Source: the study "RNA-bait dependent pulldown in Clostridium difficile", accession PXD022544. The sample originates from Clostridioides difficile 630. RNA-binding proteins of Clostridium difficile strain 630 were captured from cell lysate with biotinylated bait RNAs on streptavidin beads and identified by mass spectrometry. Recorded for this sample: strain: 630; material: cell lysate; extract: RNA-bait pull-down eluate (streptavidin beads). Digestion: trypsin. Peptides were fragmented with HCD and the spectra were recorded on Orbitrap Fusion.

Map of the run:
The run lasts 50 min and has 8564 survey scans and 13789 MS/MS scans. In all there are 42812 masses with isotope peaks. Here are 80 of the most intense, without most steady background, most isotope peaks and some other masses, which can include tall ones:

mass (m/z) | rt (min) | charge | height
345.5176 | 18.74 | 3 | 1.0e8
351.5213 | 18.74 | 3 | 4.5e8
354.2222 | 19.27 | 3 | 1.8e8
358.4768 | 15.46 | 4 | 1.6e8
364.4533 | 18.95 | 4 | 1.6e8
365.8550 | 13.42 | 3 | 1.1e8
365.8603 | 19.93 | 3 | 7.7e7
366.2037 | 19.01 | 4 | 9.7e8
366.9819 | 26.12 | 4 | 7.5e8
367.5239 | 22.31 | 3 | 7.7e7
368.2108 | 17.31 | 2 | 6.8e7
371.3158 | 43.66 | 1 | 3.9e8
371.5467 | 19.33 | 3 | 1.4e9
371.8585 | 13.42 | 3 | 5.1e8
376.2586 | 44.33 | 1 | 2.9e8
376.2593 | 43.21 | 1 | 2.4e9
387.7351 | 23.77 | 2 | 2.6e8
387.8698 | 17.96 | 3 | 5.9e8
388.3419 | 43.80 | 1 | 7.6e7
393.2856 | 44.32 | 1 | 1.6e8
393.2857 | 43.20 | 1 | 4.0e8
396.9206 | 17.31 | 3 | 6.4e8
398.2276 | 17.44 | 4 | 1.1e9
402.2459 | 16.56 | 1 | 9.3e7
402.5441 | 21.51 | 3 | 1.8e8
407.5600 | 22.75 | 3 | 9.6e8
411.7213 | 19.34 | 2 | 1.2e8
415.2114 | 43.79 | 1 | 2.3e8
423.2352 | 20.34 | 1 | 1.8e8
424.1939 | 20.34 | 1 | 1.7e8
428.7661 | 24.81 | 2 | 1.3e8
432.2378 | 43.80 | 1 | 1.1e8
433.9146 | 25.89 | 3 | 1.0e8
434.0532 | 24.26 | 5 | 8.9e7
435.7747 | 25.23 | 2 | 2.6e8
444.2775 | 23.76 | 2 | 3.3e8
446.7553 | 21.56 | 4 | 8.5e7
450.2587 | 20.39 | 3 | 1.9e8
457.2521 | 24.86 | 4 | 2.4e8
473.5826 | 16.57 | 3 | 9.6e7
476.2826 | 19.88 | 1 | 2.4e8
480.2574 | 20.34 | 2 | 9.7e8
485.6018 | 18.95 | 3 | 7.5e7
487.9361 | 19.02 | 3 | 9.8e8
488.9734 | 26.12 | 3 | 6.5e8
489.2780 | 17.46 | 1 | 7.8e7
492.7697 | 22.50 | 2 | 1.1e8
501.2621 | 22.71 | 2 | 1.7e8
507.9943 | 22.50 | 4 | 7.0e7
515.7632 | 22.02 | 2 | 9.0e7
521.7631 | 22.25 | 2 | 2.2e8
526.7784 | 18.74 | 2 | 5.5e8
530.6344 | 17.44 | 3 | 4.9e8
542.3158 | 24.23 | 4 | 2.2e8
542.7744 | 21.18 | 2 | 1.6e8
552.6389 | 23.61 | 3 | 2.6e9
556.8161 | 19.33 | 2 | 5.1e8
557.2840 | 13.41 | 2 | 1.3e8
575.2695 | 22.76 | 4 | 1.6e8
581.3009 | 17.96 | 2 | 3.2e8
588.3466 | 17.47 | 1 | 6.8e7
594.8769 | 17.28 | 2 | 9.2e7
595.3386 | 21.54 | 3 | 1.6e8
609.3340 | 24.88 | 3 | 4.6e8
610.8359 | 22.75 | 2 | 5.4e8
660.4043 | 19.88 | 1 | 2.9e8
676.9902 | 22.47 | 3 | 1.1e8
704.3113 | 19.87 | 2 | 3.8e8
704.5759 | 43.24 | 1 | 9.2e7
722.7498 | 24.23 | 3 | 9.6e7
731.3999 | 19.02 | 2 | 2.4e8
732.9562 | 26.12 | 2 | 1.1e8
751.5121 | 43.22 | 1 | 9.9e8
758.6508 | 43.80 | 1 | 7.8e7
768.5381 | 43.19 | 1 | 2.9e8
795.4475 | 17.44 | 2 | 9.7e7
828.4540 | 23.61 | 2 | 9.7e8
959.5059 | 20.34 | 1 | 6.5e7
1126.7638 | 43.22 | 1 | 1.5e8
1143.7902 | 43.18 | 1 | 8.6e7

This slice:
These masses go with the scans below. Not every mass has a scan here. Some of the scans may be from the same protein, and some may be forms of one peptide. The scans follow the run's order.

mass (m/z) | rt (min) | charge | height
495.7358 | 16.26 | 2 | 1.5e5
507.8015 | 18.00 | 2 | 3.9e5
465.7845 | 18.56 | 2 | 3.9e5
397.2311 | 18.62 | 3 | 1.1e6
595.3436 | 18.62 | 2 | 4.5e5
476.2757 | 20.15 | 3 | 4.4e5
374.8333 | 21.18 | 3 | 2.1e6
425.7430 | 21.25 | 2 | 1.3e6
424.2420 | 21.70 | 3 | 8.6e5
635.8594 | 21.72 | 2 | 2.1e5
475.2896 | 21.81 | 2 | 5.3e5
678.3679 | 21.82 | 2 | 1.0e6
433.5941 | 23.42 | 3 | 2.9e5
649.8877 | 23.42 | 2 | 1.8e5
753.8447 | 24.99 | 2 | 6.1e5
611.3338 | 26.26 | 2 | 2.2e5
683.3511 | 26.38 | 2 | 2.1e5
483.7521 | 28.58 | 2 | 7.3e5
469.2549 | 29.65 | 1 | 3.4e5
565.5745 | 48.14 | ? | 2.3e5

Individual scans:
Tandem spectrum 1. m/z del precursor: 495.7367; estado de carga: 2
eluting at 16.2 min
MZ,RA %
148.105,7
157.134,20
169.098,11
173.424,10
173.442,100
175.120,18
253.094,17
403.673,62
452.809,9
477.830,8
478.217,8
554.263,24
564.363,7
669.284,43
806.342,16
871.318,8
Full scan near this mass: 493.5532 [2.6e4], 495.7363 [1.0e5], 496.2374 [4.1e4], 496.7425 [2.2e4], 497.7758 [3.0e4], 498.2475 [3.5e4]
Ion assignments: 403.673 [y6^2]; 669.284 [y5]; 554.263 [y4]; 157.134 [a2]; 175.120 [y1]; 253.094 [int. HD]; 806.342 [y6]
Putative IDs:
* AIHDYSER, almost certain, 99%
Source protein: Transcriptional regulator, sigma-54-dependent (prdR, Q17ZY8)

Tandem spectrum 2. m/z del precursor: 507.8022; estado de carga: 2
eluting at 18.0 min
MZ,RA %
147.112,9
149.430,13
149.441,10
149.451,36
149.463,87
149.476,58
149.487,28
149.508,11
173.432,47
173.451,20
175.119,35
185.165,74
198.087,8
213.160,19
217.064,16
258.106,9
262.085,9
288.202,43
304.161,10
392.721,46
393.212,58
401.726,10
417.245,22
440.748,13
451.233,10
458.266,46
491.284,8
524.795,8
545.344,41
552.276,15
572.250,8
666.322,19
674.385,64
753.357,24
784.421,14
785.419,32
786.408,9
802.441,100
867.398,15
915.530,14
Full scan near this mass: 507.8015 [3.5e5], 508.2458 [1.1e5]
Ion assignments: 802.441 [y6]; 185.165 [a2]; 674.385 [y5]; 393.212 [y6-NH3^2]; 392.721 [y6-H2O^2]; 458.266 [y7^2]; 288.202 [y2]; 545.344 [y4]; 175.119 [y1]; 785.419 [y6-NH3]; 417.245 [y3]; 213.160 [b2]; 915.530 [y7]; 784.421 [y6-H2O]; 401.726 [y6^2]; 258.106 [int. QE]
Putative IDs:
* VLQEKEIR, almost certain, 99%
Source protein: Transcriptional regulator, sigma-54-dependent (prdR, Q17ZY8)

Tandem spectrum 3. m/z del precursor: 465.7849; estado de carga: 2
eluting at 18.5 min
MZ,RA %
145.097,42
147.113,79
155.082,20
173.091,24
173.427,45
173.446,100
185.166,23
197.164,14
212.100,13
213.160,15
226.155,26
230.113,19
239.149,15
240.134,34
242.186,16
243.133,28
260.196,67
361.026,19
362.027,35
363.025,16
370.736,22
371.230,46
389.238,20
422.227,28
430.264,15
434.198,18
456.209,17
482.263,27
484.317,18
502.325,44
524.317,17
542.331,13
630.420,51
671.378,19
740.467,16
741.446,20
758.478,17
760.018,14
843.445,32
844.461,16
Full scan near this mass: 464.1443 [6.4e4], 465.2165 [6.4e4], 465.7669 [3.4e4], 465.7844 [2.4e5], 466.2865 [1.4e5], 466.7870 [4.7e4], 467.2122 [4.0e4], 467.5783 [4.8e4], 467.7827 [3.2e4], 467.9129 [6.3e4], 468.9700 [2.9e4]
Ion assignments: 147.113 [y1]; 260.196 [y2]; 630.420 [y5]; 371.230 [y3-H2O]; 502.325 [y4]; 145.097 [a2]; 243.133 [int. IE]; 173.091 [b2]; 370.736 [y6-H2O^2]; 741.446 [y6-NH3]; 155.082 [b2-H2O]; 389.238 [y3]; 230.113 [int. TQ]; 671.378 [b6]; 484.317 [y4-H2O]; 758.478 [y6]; 524.317 [b5-H2O]; 242.186 [y2-H2O]; 740.467 [y6-H2O]; 430.264 [y7^2]; 542.331 [b5]
Putative IDs:
* ATQKIEIK, almost certain, 99%
Source protein: Transcriptional regulator, sigma-54-dependent (prdR, Q17ZY8)

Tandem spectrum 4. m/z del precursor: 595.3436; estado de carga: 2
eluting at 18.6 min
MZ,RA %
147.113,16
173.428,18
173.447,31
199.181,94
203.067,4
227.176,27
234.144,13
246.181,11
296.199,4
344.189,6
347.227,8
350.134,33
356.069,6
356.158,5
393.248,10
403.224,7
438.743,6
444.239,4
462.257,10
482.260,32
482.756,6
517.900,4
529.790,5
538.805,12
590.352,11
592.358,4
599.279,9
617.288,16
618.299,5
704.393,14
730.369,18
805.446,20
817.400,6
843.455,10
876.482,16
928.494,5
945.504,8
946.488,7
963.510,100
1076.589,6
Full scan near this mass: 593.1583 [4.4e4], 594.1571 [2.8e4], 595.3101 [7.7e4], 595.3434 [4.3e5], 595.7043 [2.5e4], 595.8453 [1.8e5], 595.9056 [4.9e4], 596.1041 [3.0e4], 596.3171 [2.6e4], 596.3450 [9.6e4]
Ion assignments: 963.510 [y9]; 199.181 [a2]; 482.260 [y9^2]; 227.176 [b2]; 805.446 [y7]; 147.113 [y1]; 876.482 [y8]; 704.393 [y6]; 234.144 [y2]; 538.805 [y10^2]; 590.352 [y5]; 462.257 [y4]; 843.455 [b8]; 945.504 [y9-H2O]; 347.227 [y3]; 403.224 [y7^2]; 946.488 [y9-NH3]; 438.743 [y8^2]; 1076.589 [y10]; 344.189 [y6-NH3^2]; 529.790 [y10-H2O^2]; 444.239 [y4-H2O]; 296.199 [b3-H2O]
Putative IDs:
* IISATNKDLSK, almost certain, 99%
Source protein: Transcriptional regulator, sigma-54-dependent (prdR, Q17ZY8)

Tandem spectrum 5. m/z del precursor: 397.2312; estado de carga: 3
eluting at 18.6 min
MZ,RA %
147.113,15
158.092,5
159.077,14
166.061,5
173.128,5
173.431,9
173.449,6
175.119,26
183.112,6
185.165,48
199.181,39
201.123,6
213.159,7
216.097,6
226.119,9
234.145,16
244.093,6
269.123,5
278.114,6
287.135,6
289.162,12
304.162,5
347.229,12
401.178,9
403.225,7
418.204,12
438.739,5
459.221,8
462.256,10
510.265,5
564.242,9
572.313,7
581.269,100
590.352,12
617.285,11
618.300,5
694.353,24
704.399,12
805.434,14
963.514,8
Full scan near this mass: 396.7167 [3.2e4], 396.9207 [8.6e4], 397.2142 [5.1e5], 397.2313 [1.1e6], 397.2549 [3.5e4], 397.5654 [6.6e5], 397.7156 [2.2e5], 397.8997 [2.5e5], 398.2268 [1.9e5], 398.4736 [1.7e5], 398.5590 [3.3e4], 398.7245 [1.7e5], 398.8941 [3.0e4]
The same neutral mass as scan 4, at another charge and at about the same time. Recurring here: scan 4's y3, y4, y5, y6, y7, y7^2, y8^2 and y9.
Ion assignments: 199.181 [a2]; 234.145 [y2]; 147.113 [y1]; 805.434 [y7]; 704.399 [y6]; 347.229 [y3]; 590.352 [y5]; 462.256 [y4]; 963.514 [y9]; 459.221 [int. TNKD]; 403.225 [y7^2]; 287.135 [int. ATN]; 438.739 [y8^2]; 269.123 [int. ATN-H2O]
Putative IDs:
* IISATNKDLSK, almost certain, 99%
Source protein: Transcriptional regulator, sigma-54-dependent (prdR, Q17ZY8)

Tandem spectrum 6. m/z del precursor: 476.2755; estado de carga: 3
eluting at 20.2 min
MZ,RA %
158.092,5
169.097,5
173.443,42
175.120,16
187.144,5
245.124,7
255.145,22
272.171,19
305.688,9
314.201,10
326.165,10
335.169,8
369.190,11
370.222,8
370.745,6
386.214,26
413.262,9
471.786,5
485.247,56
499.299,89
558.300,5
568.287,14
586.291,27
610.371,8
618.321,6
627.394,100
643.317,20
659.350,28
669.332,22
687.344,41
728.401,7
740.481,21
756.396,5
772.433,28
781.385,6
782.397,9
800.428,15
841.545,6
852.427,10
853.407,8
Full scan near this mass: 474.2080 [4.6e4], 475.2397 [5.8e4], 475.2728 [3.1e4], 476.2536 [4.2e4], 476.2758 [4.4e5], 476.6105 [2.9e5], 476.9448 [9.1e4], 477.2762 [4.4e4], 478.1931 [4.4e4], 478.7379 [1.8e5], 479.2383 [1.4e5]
Ion assignments: 627.394 [y5]; 499.299 [y4]; 485.247 [b5]; 687.344 [b7]; 772.433 [a8]; 659.350 [a7]; 586.291 [b6]; 386.214 [y3]; 255.145 [y2-NH3]; 669.332 [b7-H2O]; 740.481 [y6]; 272.171 [y2]; 175.120 [y1]; 800.428 [b8]; 568.287 [b6-H2O]; 369.190 [y3-NH3]; 314.201 [y5^2]; 305.688 [y5-NH3^2]; 370.222 [b4]; 610.371 [y5-NH3]; 335.169 [b7-H2O^2]; 370.745 [y6^2]; 558.300 [a6]; 158.092 [y1-NH3]; 471.786 [y8^2]
Putative IDs:
* RVGGDTTIKINPR, almost certain, 99%
Source protein: Transcriptional regulator, sigma-54-dependent (prdR, Q17ZY8)

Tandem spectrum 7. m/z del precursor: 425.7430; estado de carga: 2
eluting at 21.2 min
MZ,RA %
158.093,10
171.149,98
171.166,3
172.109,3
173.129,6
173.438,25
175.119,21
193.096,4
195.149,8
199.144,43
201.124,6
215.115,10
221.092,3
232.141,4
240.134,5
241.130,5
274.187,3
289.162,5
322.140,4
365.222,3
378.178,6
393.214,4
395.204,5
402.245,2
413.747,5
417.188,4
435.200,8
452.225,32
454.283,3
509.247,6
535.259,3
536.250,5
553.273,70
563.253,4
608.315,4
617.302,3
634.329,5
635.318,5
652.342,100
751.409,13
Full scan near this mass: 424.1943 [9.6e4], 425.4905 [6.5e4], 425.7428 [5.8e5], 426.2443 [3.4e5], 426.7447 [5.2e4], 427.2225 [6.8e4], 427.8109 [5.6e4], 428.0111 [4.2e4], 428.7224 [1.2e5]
Ion assignments: 652.342 [y6]; 171.149 [a2]; 553.273 [y5]; 199.144 [b2]; 452.225 [y4]; 175.119 [y1]; 751.409 [y7]; 215.115 [y2-NH3]; 158.093 [y1-NH3]; 435.200 [y4-NH3]; 378.178 [y3-NH3]; 173.129 [int. VT-CO]; 201.124 [int. VT]; 634.329 [y6-H2O]; 536.250 [y5-NH3]; 395.204 [y3]; 635.318 [y6-NH3]; 193.096 [int. GY-CO]; 322.140 [int. TGY]; 232.141 [y2]; 535.259 [y5-H2O]; 221.092 [int. GY]
Putative IDs:
* VVVTGYGR, almost certain, 99%
Source protein: 2-hydroxyisocaproyl-CoA dehydratase activator (hadI, Q5U925)

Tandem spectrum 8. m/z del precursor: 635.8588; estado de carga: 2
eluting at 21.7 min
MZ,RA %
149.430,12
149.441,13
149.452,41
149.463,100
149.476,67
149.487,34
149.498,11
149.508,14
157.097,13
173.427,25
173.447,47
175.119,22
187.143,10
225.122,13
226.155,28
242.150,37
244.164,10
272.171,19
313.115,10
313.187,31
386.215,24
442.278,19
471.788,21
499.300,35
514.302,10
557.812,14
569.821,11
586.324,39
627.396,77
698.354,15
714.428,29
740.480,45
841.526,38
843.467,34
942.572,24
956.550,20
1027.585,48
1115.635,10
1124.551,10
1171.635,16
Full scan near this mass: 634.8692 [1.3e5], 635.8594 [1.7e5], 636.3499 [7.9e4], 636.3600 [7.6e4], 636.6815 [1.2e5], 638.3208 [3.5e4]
Relative to scan 6, the neutral mass is about 156.10 Da lighter. Shared peaks include scan 6's y1, y2, y3, y4, y5, y6 and y8^2.
Ion assignments: 627.396 [y5]; 740.480 [y6]; 586.324 [y11^2]; 841.526 [y7]; 499.300 [y4]; 942.572 [y8]; 386.215 [y3]; 175.119 [y1]; 471.788 [y8^2]; 272.171 [y2]; 1171.635 [y11]; 557.812 [y10^2]; 157.097 [b2]
Putative IDs:
* VGGDTTIKINPR, almost certain, 99%
Source protein: Transcriptional regulator, sigma-54-dependent (prdR, Q17ZY8)

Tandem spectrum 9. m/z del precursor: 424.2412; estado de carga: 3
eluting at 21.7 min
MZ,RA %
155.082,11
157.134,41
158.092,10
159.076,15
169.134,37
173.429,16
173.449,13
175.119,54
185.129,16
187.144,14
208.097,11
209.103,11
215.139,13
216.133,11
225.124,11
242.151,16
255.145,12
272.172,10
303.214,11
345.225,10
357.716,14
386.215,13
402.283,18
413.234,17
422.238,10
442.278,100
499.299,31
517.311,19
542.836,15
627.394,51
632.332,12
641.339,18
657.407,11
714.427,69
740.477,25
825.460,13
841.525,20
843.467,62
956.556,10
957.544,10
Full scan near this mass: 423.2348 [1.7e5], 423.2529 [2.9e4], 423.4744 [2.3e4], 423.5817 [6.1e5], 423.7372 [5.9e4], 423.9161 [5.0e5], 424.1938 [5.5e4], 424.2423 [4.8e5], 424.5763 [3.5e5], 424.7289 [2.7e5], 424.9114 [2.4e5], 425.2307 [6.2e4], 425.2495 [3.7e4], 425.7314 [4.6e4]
Same neutral mass as scan 8, at another charge and at about the same time. Recurring here: scan 8's y1, y2, y3, y4, y5, y6 and y7.
Ion assignments: 175.119 [y1]; 627.394 [y5]; 499.299 [y4]; 740.477 [y6]; 841.525 [y7]; 386.215 [y3]; 255.145 [y2-NH3]; 158.092 [y1-NH3]; 272.172 [y2]
Putative IDs:
* VGGDTTIKINPR, almost certain, 99%
Source protein: Transcriptional regulator, sigma-54-dependent (prdR, Q17ZY8)

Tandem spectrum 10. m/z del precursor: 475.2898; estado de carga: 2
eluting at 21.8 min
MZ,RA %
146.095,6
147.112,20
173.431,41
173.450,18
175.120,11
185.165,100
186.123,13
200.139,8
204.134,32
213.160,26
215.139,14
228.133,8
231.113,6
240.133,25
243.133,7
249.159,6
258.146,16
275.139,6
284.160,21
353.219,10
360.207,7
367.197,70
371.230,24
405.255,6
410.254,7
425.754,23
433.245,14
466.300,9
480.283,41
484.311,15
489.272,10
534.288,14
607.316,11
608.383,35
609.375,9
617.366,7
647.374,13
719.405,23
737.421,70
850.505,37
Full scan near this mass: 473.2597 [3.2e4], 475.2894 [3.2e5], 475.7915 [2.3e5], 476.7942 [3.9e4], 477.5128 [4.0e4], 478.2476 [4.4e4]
Ion assignments: 185.165 [a2]; 737.421 [y6]; 367.197 [y3]; 480.283 [y4]; 850.505 [y7]; 608.383 [y5]; 204.134 [y2]; 213.160 [b2]; 240.133 [int. EK-H2O]; 371.230 [int. LEK]; 719.405 [y6-H2O]; 425.754 [y7^2]; 147.112 [y1]; 258.146 [int. EK]; 484.311 [int. LEKL]; 215.139 [int. LE-CO]; 186.123 [y2-H2O]; 353.219 [int. LEK-H2O]; 243.133 [int. LE]; 360.207 [y6-H2O^2]
Putative IDs:
* VLEKLYGK, almost certain, 99%
Source protein: 2-hydroxyisocaproyl-CoA dehydratase activator (hadI, Q5U925)

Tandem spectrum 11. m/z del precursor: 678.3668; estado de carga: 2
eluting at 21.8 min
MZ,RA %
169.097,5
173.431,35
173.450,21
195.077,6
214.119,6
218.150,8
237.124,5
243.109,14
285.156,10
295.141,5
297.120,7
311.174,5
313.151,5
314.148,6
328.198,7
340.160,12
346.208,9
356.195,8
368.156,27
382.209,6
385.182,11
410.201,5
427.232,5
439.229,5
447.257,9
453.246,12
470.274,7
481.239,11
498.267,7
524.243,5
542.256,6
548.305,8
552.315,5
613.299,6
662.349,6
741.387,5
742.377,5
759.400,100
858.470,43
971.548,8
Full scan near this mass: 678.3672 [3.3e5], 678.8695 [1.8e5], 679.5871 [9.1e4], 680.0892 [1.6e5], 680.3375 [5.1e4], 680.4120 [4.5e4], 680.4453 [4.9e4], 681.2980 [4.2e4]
Ion assignments: 759.400 [y8]; 858.470 [y9]; 368.156 [b5-NH3]; 243.109 [int. AGN]; 481.239 [b6-NH3]; 385.182 [b5]; 285.156 [int. GNI]; 346.208 [y4]; 447.257 [y5]; 548.305 [y6]; 356.195 [int. AGNI]; 971.548 [y10]; 218.150 [y2]; 470.274 [a6]; 328.198 [y4-H2O]; 498.267 [b6]; 542.256 [int. PNTTGA]; 314.148 [int. AAGN]; 214.119 [b3]; 662.349 [y7]; 741.387 [y8-H2O]; 295.141 [int. PNT-H2O]; 742.377 [y8-NH3]; 313.151 [int. PNT]; 311.174 [int. VPN]
Putative IDs:
* AAAGNIVPNTTGAAK, almost certain, 99%
Source protein: Glyceraldehyde-3-phosphate dehydrogenase (gapA, Q181T9)

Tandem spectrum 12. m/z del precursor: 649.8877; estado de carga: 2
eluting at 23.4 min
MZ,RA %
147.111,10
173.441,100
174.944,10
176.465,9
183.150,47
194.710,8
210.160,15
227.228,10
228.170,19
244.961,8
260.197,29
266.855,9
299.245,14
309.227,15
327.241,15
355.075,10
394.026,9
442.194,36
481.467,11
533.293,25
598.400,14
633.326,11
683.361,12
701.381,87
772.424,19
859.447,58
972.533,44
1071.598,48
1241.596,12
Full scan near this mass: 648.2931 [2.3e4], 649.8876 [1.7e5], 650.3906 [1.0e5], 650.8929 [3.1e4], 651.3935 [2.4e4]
Ion assignments: 701.381 [y7]; 859.447 [y9]; 1071.598 [y11]; 972.533 [y10]; 442.194 [int. PATGD]; 260.197 [y2]; 533.293 [y5]; 772.424 [y8]; 228.170 [b2]; 327.241 [b3]; 210.160 [b2-H2O]; 309.227 [b3-H2O]; 598.400 [b6]; 299.245 [a3]; 683.361 [y7-H2O]; 147.111 [y1]
Putative IDs:
* KVVISAPATGDLK, almost certain, 99%
Source protein: Glyceraldehyde-3-phosphate dehydrogenase (gapA, Q181T9)

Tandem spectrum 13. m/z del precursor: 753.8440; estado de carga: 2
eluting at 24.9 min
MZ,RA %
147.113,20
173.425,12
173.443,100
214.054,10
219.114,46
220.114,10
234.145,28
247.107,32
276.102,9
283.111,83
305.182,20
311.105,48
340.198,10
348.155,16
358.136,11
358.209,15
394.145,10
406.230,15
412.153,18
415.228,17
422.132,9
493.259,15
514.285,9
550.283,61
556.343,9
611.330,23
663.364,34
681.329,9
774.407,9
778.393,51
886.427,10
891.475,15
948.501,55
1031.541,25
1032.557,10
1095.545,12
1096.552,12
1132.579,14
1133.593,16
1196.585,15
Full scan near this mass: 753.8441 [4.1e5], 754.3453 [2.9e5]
Ion assignments: 283.111 [a2]; 550.283 [y6]; 948.501 [y10]; 778.393 [y8]; 311.105 [b2]; 663.364 [y7]; 247.107 [b2-CH4SO]; 234.145 [y2]; 1031.541 [y11-CH4SO]; 305.182 [y3]; 147.113 [y1]; 412.153 [b3]; 348.155 [b3-CH4SO]; 493.259 [y5]; 1196.585 [y12]; 891.475 [y9]; 406.230 [y4]; 1132.579 [y12-CH4SO]; 1096.552 [y11 13C]; 1095.545 [y11]; 394.145 [b3-H2O]
Putative IDs:
* M[Oxidation]YTM[Oxidation]GLDIGSTASK, almost certain, 99%
Source protein: 2-hydroxyisocaproyl-CoA dehydratase activator (hadI, Q5U925)

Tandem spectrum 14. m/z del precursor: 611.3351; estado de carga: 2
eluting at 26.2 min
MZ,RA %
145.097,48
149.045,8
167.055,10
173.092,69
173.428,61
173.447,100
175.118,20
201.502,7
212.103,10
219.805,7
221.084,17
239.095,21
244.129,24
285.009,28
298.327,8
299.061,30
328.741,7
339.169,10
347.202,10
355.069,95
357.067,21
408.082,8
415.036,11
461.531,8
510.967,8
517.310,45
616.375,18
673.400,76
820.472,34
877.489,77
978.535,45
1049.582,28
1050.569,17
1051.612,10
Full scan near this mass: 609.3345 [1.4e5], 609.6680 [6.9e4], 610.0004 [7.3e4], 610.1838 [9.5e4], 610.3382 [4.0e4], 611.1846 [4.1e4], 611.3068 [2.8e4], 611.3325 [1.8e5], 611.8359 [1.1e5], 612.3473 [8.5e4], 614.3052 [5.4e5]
Ion assignments: 877.489 [y9]; 673.400 [y7]; 173.092 [b2]; 145.097 [a2]; 517.310 [y5]; 978.535 [y10]; 820.472 [y8]; 1049.582 [y11]; 244.129 [b3]; 175.118 [y1]; 616.375 [y6]; 347.202 [y3]
Putative IDs:
* TAATGFGVAVTAR, almost certain, 99%
Source protein: NAD-specific glutamate dehydrogenase (gluD, P27346)

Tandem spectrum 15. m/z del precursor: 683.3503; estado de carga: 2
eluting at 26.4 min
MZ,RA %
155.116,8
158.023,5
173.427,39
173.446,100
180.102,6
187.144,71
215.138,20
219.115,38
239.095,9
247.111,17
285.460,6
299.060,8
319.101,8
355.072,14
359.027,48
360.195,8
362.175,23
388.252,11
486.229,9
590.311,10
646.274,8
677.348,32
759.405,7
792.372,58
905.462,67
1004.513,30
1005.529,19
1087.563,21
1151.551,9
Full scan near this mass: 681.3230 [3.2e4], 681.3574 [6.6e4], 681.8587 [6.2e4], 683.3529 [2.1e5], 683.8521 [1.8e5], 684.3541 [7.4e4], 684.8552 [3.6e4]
Ion assignments: 187.144 [a2]; 905.462 [y8]; 792.372 [y7]; 219.115 [int. M[Oxidation]V-CO]; 677.348 [y6]; 1004.513 [y9]; 362.175 [b3]; 1087.563 [y10-CH4SO]; 215.138 [b2]; 247.111 [int. M[Oxidation]V]; 388.252 [y3]; 590.311 [y5]; 1151.551 [y10]; 360.195 [int. LM[Oxidation]V]
Putative IDs:
* TLM[Oxidation]VIDSSDQLK, almost certain, 99%
Source protein: Transcriptional regulator, sigma-54-dependent (prdR, Q17ZY8)

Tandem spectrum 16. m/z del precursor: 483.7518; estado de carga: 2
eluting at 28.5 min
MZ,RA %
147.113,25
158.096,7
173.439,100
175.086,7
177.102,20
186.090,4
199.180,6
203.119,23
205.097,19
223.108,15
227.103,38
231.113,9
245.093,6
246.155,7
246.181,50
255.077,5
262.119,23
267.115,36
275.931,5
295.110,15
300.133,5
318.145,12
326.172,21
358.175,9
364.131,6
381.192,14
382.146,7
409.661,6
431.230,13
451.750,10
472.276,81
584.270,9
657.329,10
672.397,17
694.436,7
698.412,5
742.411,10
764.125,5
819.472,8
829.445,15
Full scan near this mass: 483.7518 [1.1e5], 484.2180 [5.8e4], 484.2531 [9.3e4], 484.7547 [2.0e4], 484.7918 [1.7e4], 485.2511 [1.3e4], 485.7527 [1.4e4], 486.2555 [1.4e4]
Ion assignments: 472.276 [y4]; 246.181 [y2]; 267.115 [a2]; 147.113 [y1]; 326.172 [int. PEV]; 672.397 [y6]; 295.110 [b2]; 431.230 [b4-CH4SO]; 318.145 [b3-CH4SO]; 657.329 [b6-CH4SO]; 451.750 [parent-CH4SO^2]; 231.113 [b2-CH4SO]; 819.472 [y7]; 382.146 [b3]; 364.131 [b3-H2O]
Putative IDs:
* M[Oxidation]FSIPEVK, almost certain, 99%
Source protein: Transcriptional regulator, sigma-54-dependent (prdR, Q17ZY8)

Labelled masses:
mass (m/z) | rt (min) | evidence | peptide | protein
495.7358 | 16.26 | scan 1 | AIHDYSER | prdR
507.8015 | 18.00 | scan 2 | VLQEKEIR | prdR
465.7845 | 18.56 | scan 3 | ATQKIEIK | prdR
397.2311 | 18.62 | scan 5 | IISATNKDLSK | prdR
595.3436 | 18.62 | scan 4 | IISATNKDLSK | prdR
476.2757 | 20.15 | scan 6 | RVGGDTTIKINPR | prdR
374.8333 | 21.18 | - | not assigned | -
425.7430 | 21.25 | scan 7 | VVVTGYGR | hadI
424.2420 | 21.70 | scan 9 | VGGDTTIKINPR | prdR
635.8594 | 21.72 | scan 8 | VGGDTTIKINPR | prdR
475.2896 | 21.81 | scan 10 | VLEKLYGK | hadI
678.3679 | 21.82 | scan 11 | AAAGNIVPNTTGAAK | gapA
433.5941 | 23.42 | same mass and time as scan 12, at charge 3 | KVVISAPATGDLK | gapA
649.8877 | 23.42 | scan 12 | KVVISAPATGDLK | gapA
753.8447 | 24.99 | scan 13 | M[Oxidation]YTM[Oxidation]GLDIGSTASK | hadI
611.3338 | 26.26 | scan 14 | TAATGFGVAVTAR | gluD
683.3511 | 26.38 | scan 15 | TLM[Oxidation]VIDSSDQLK | prdR
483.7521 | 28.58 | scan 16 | M[Oxidation]FSIPEVK | prdR
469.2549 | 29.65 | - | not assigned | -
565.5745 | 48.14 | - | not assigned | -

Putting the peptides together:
- Scans 1, 2, 3, 4, 5, 6, 8, 9, 15 and 16: 8 peptides of Transcriptional regulator, sigma-54-dependent (prdR, Q17ZY8). These scans cover residues 1-8, 41-52, 313-320, 388-419 and 538-545 of its 586 residues.
- Scans 7, 10 and 13: 3 peptides of 2-hydroxyisocaproyl-CoA dehydratase activator (hadI, Q5U925). These scans cover residues 1-14, 42-49 and 60-67 of its 266 residues.
- Scans 11 and 12: 2 peptides of Glyceraldehyde-3-phosphate dehydrogenase (gapA, Q181T9). These scans cover residues 116-128 and 201-215 of its 335 residues.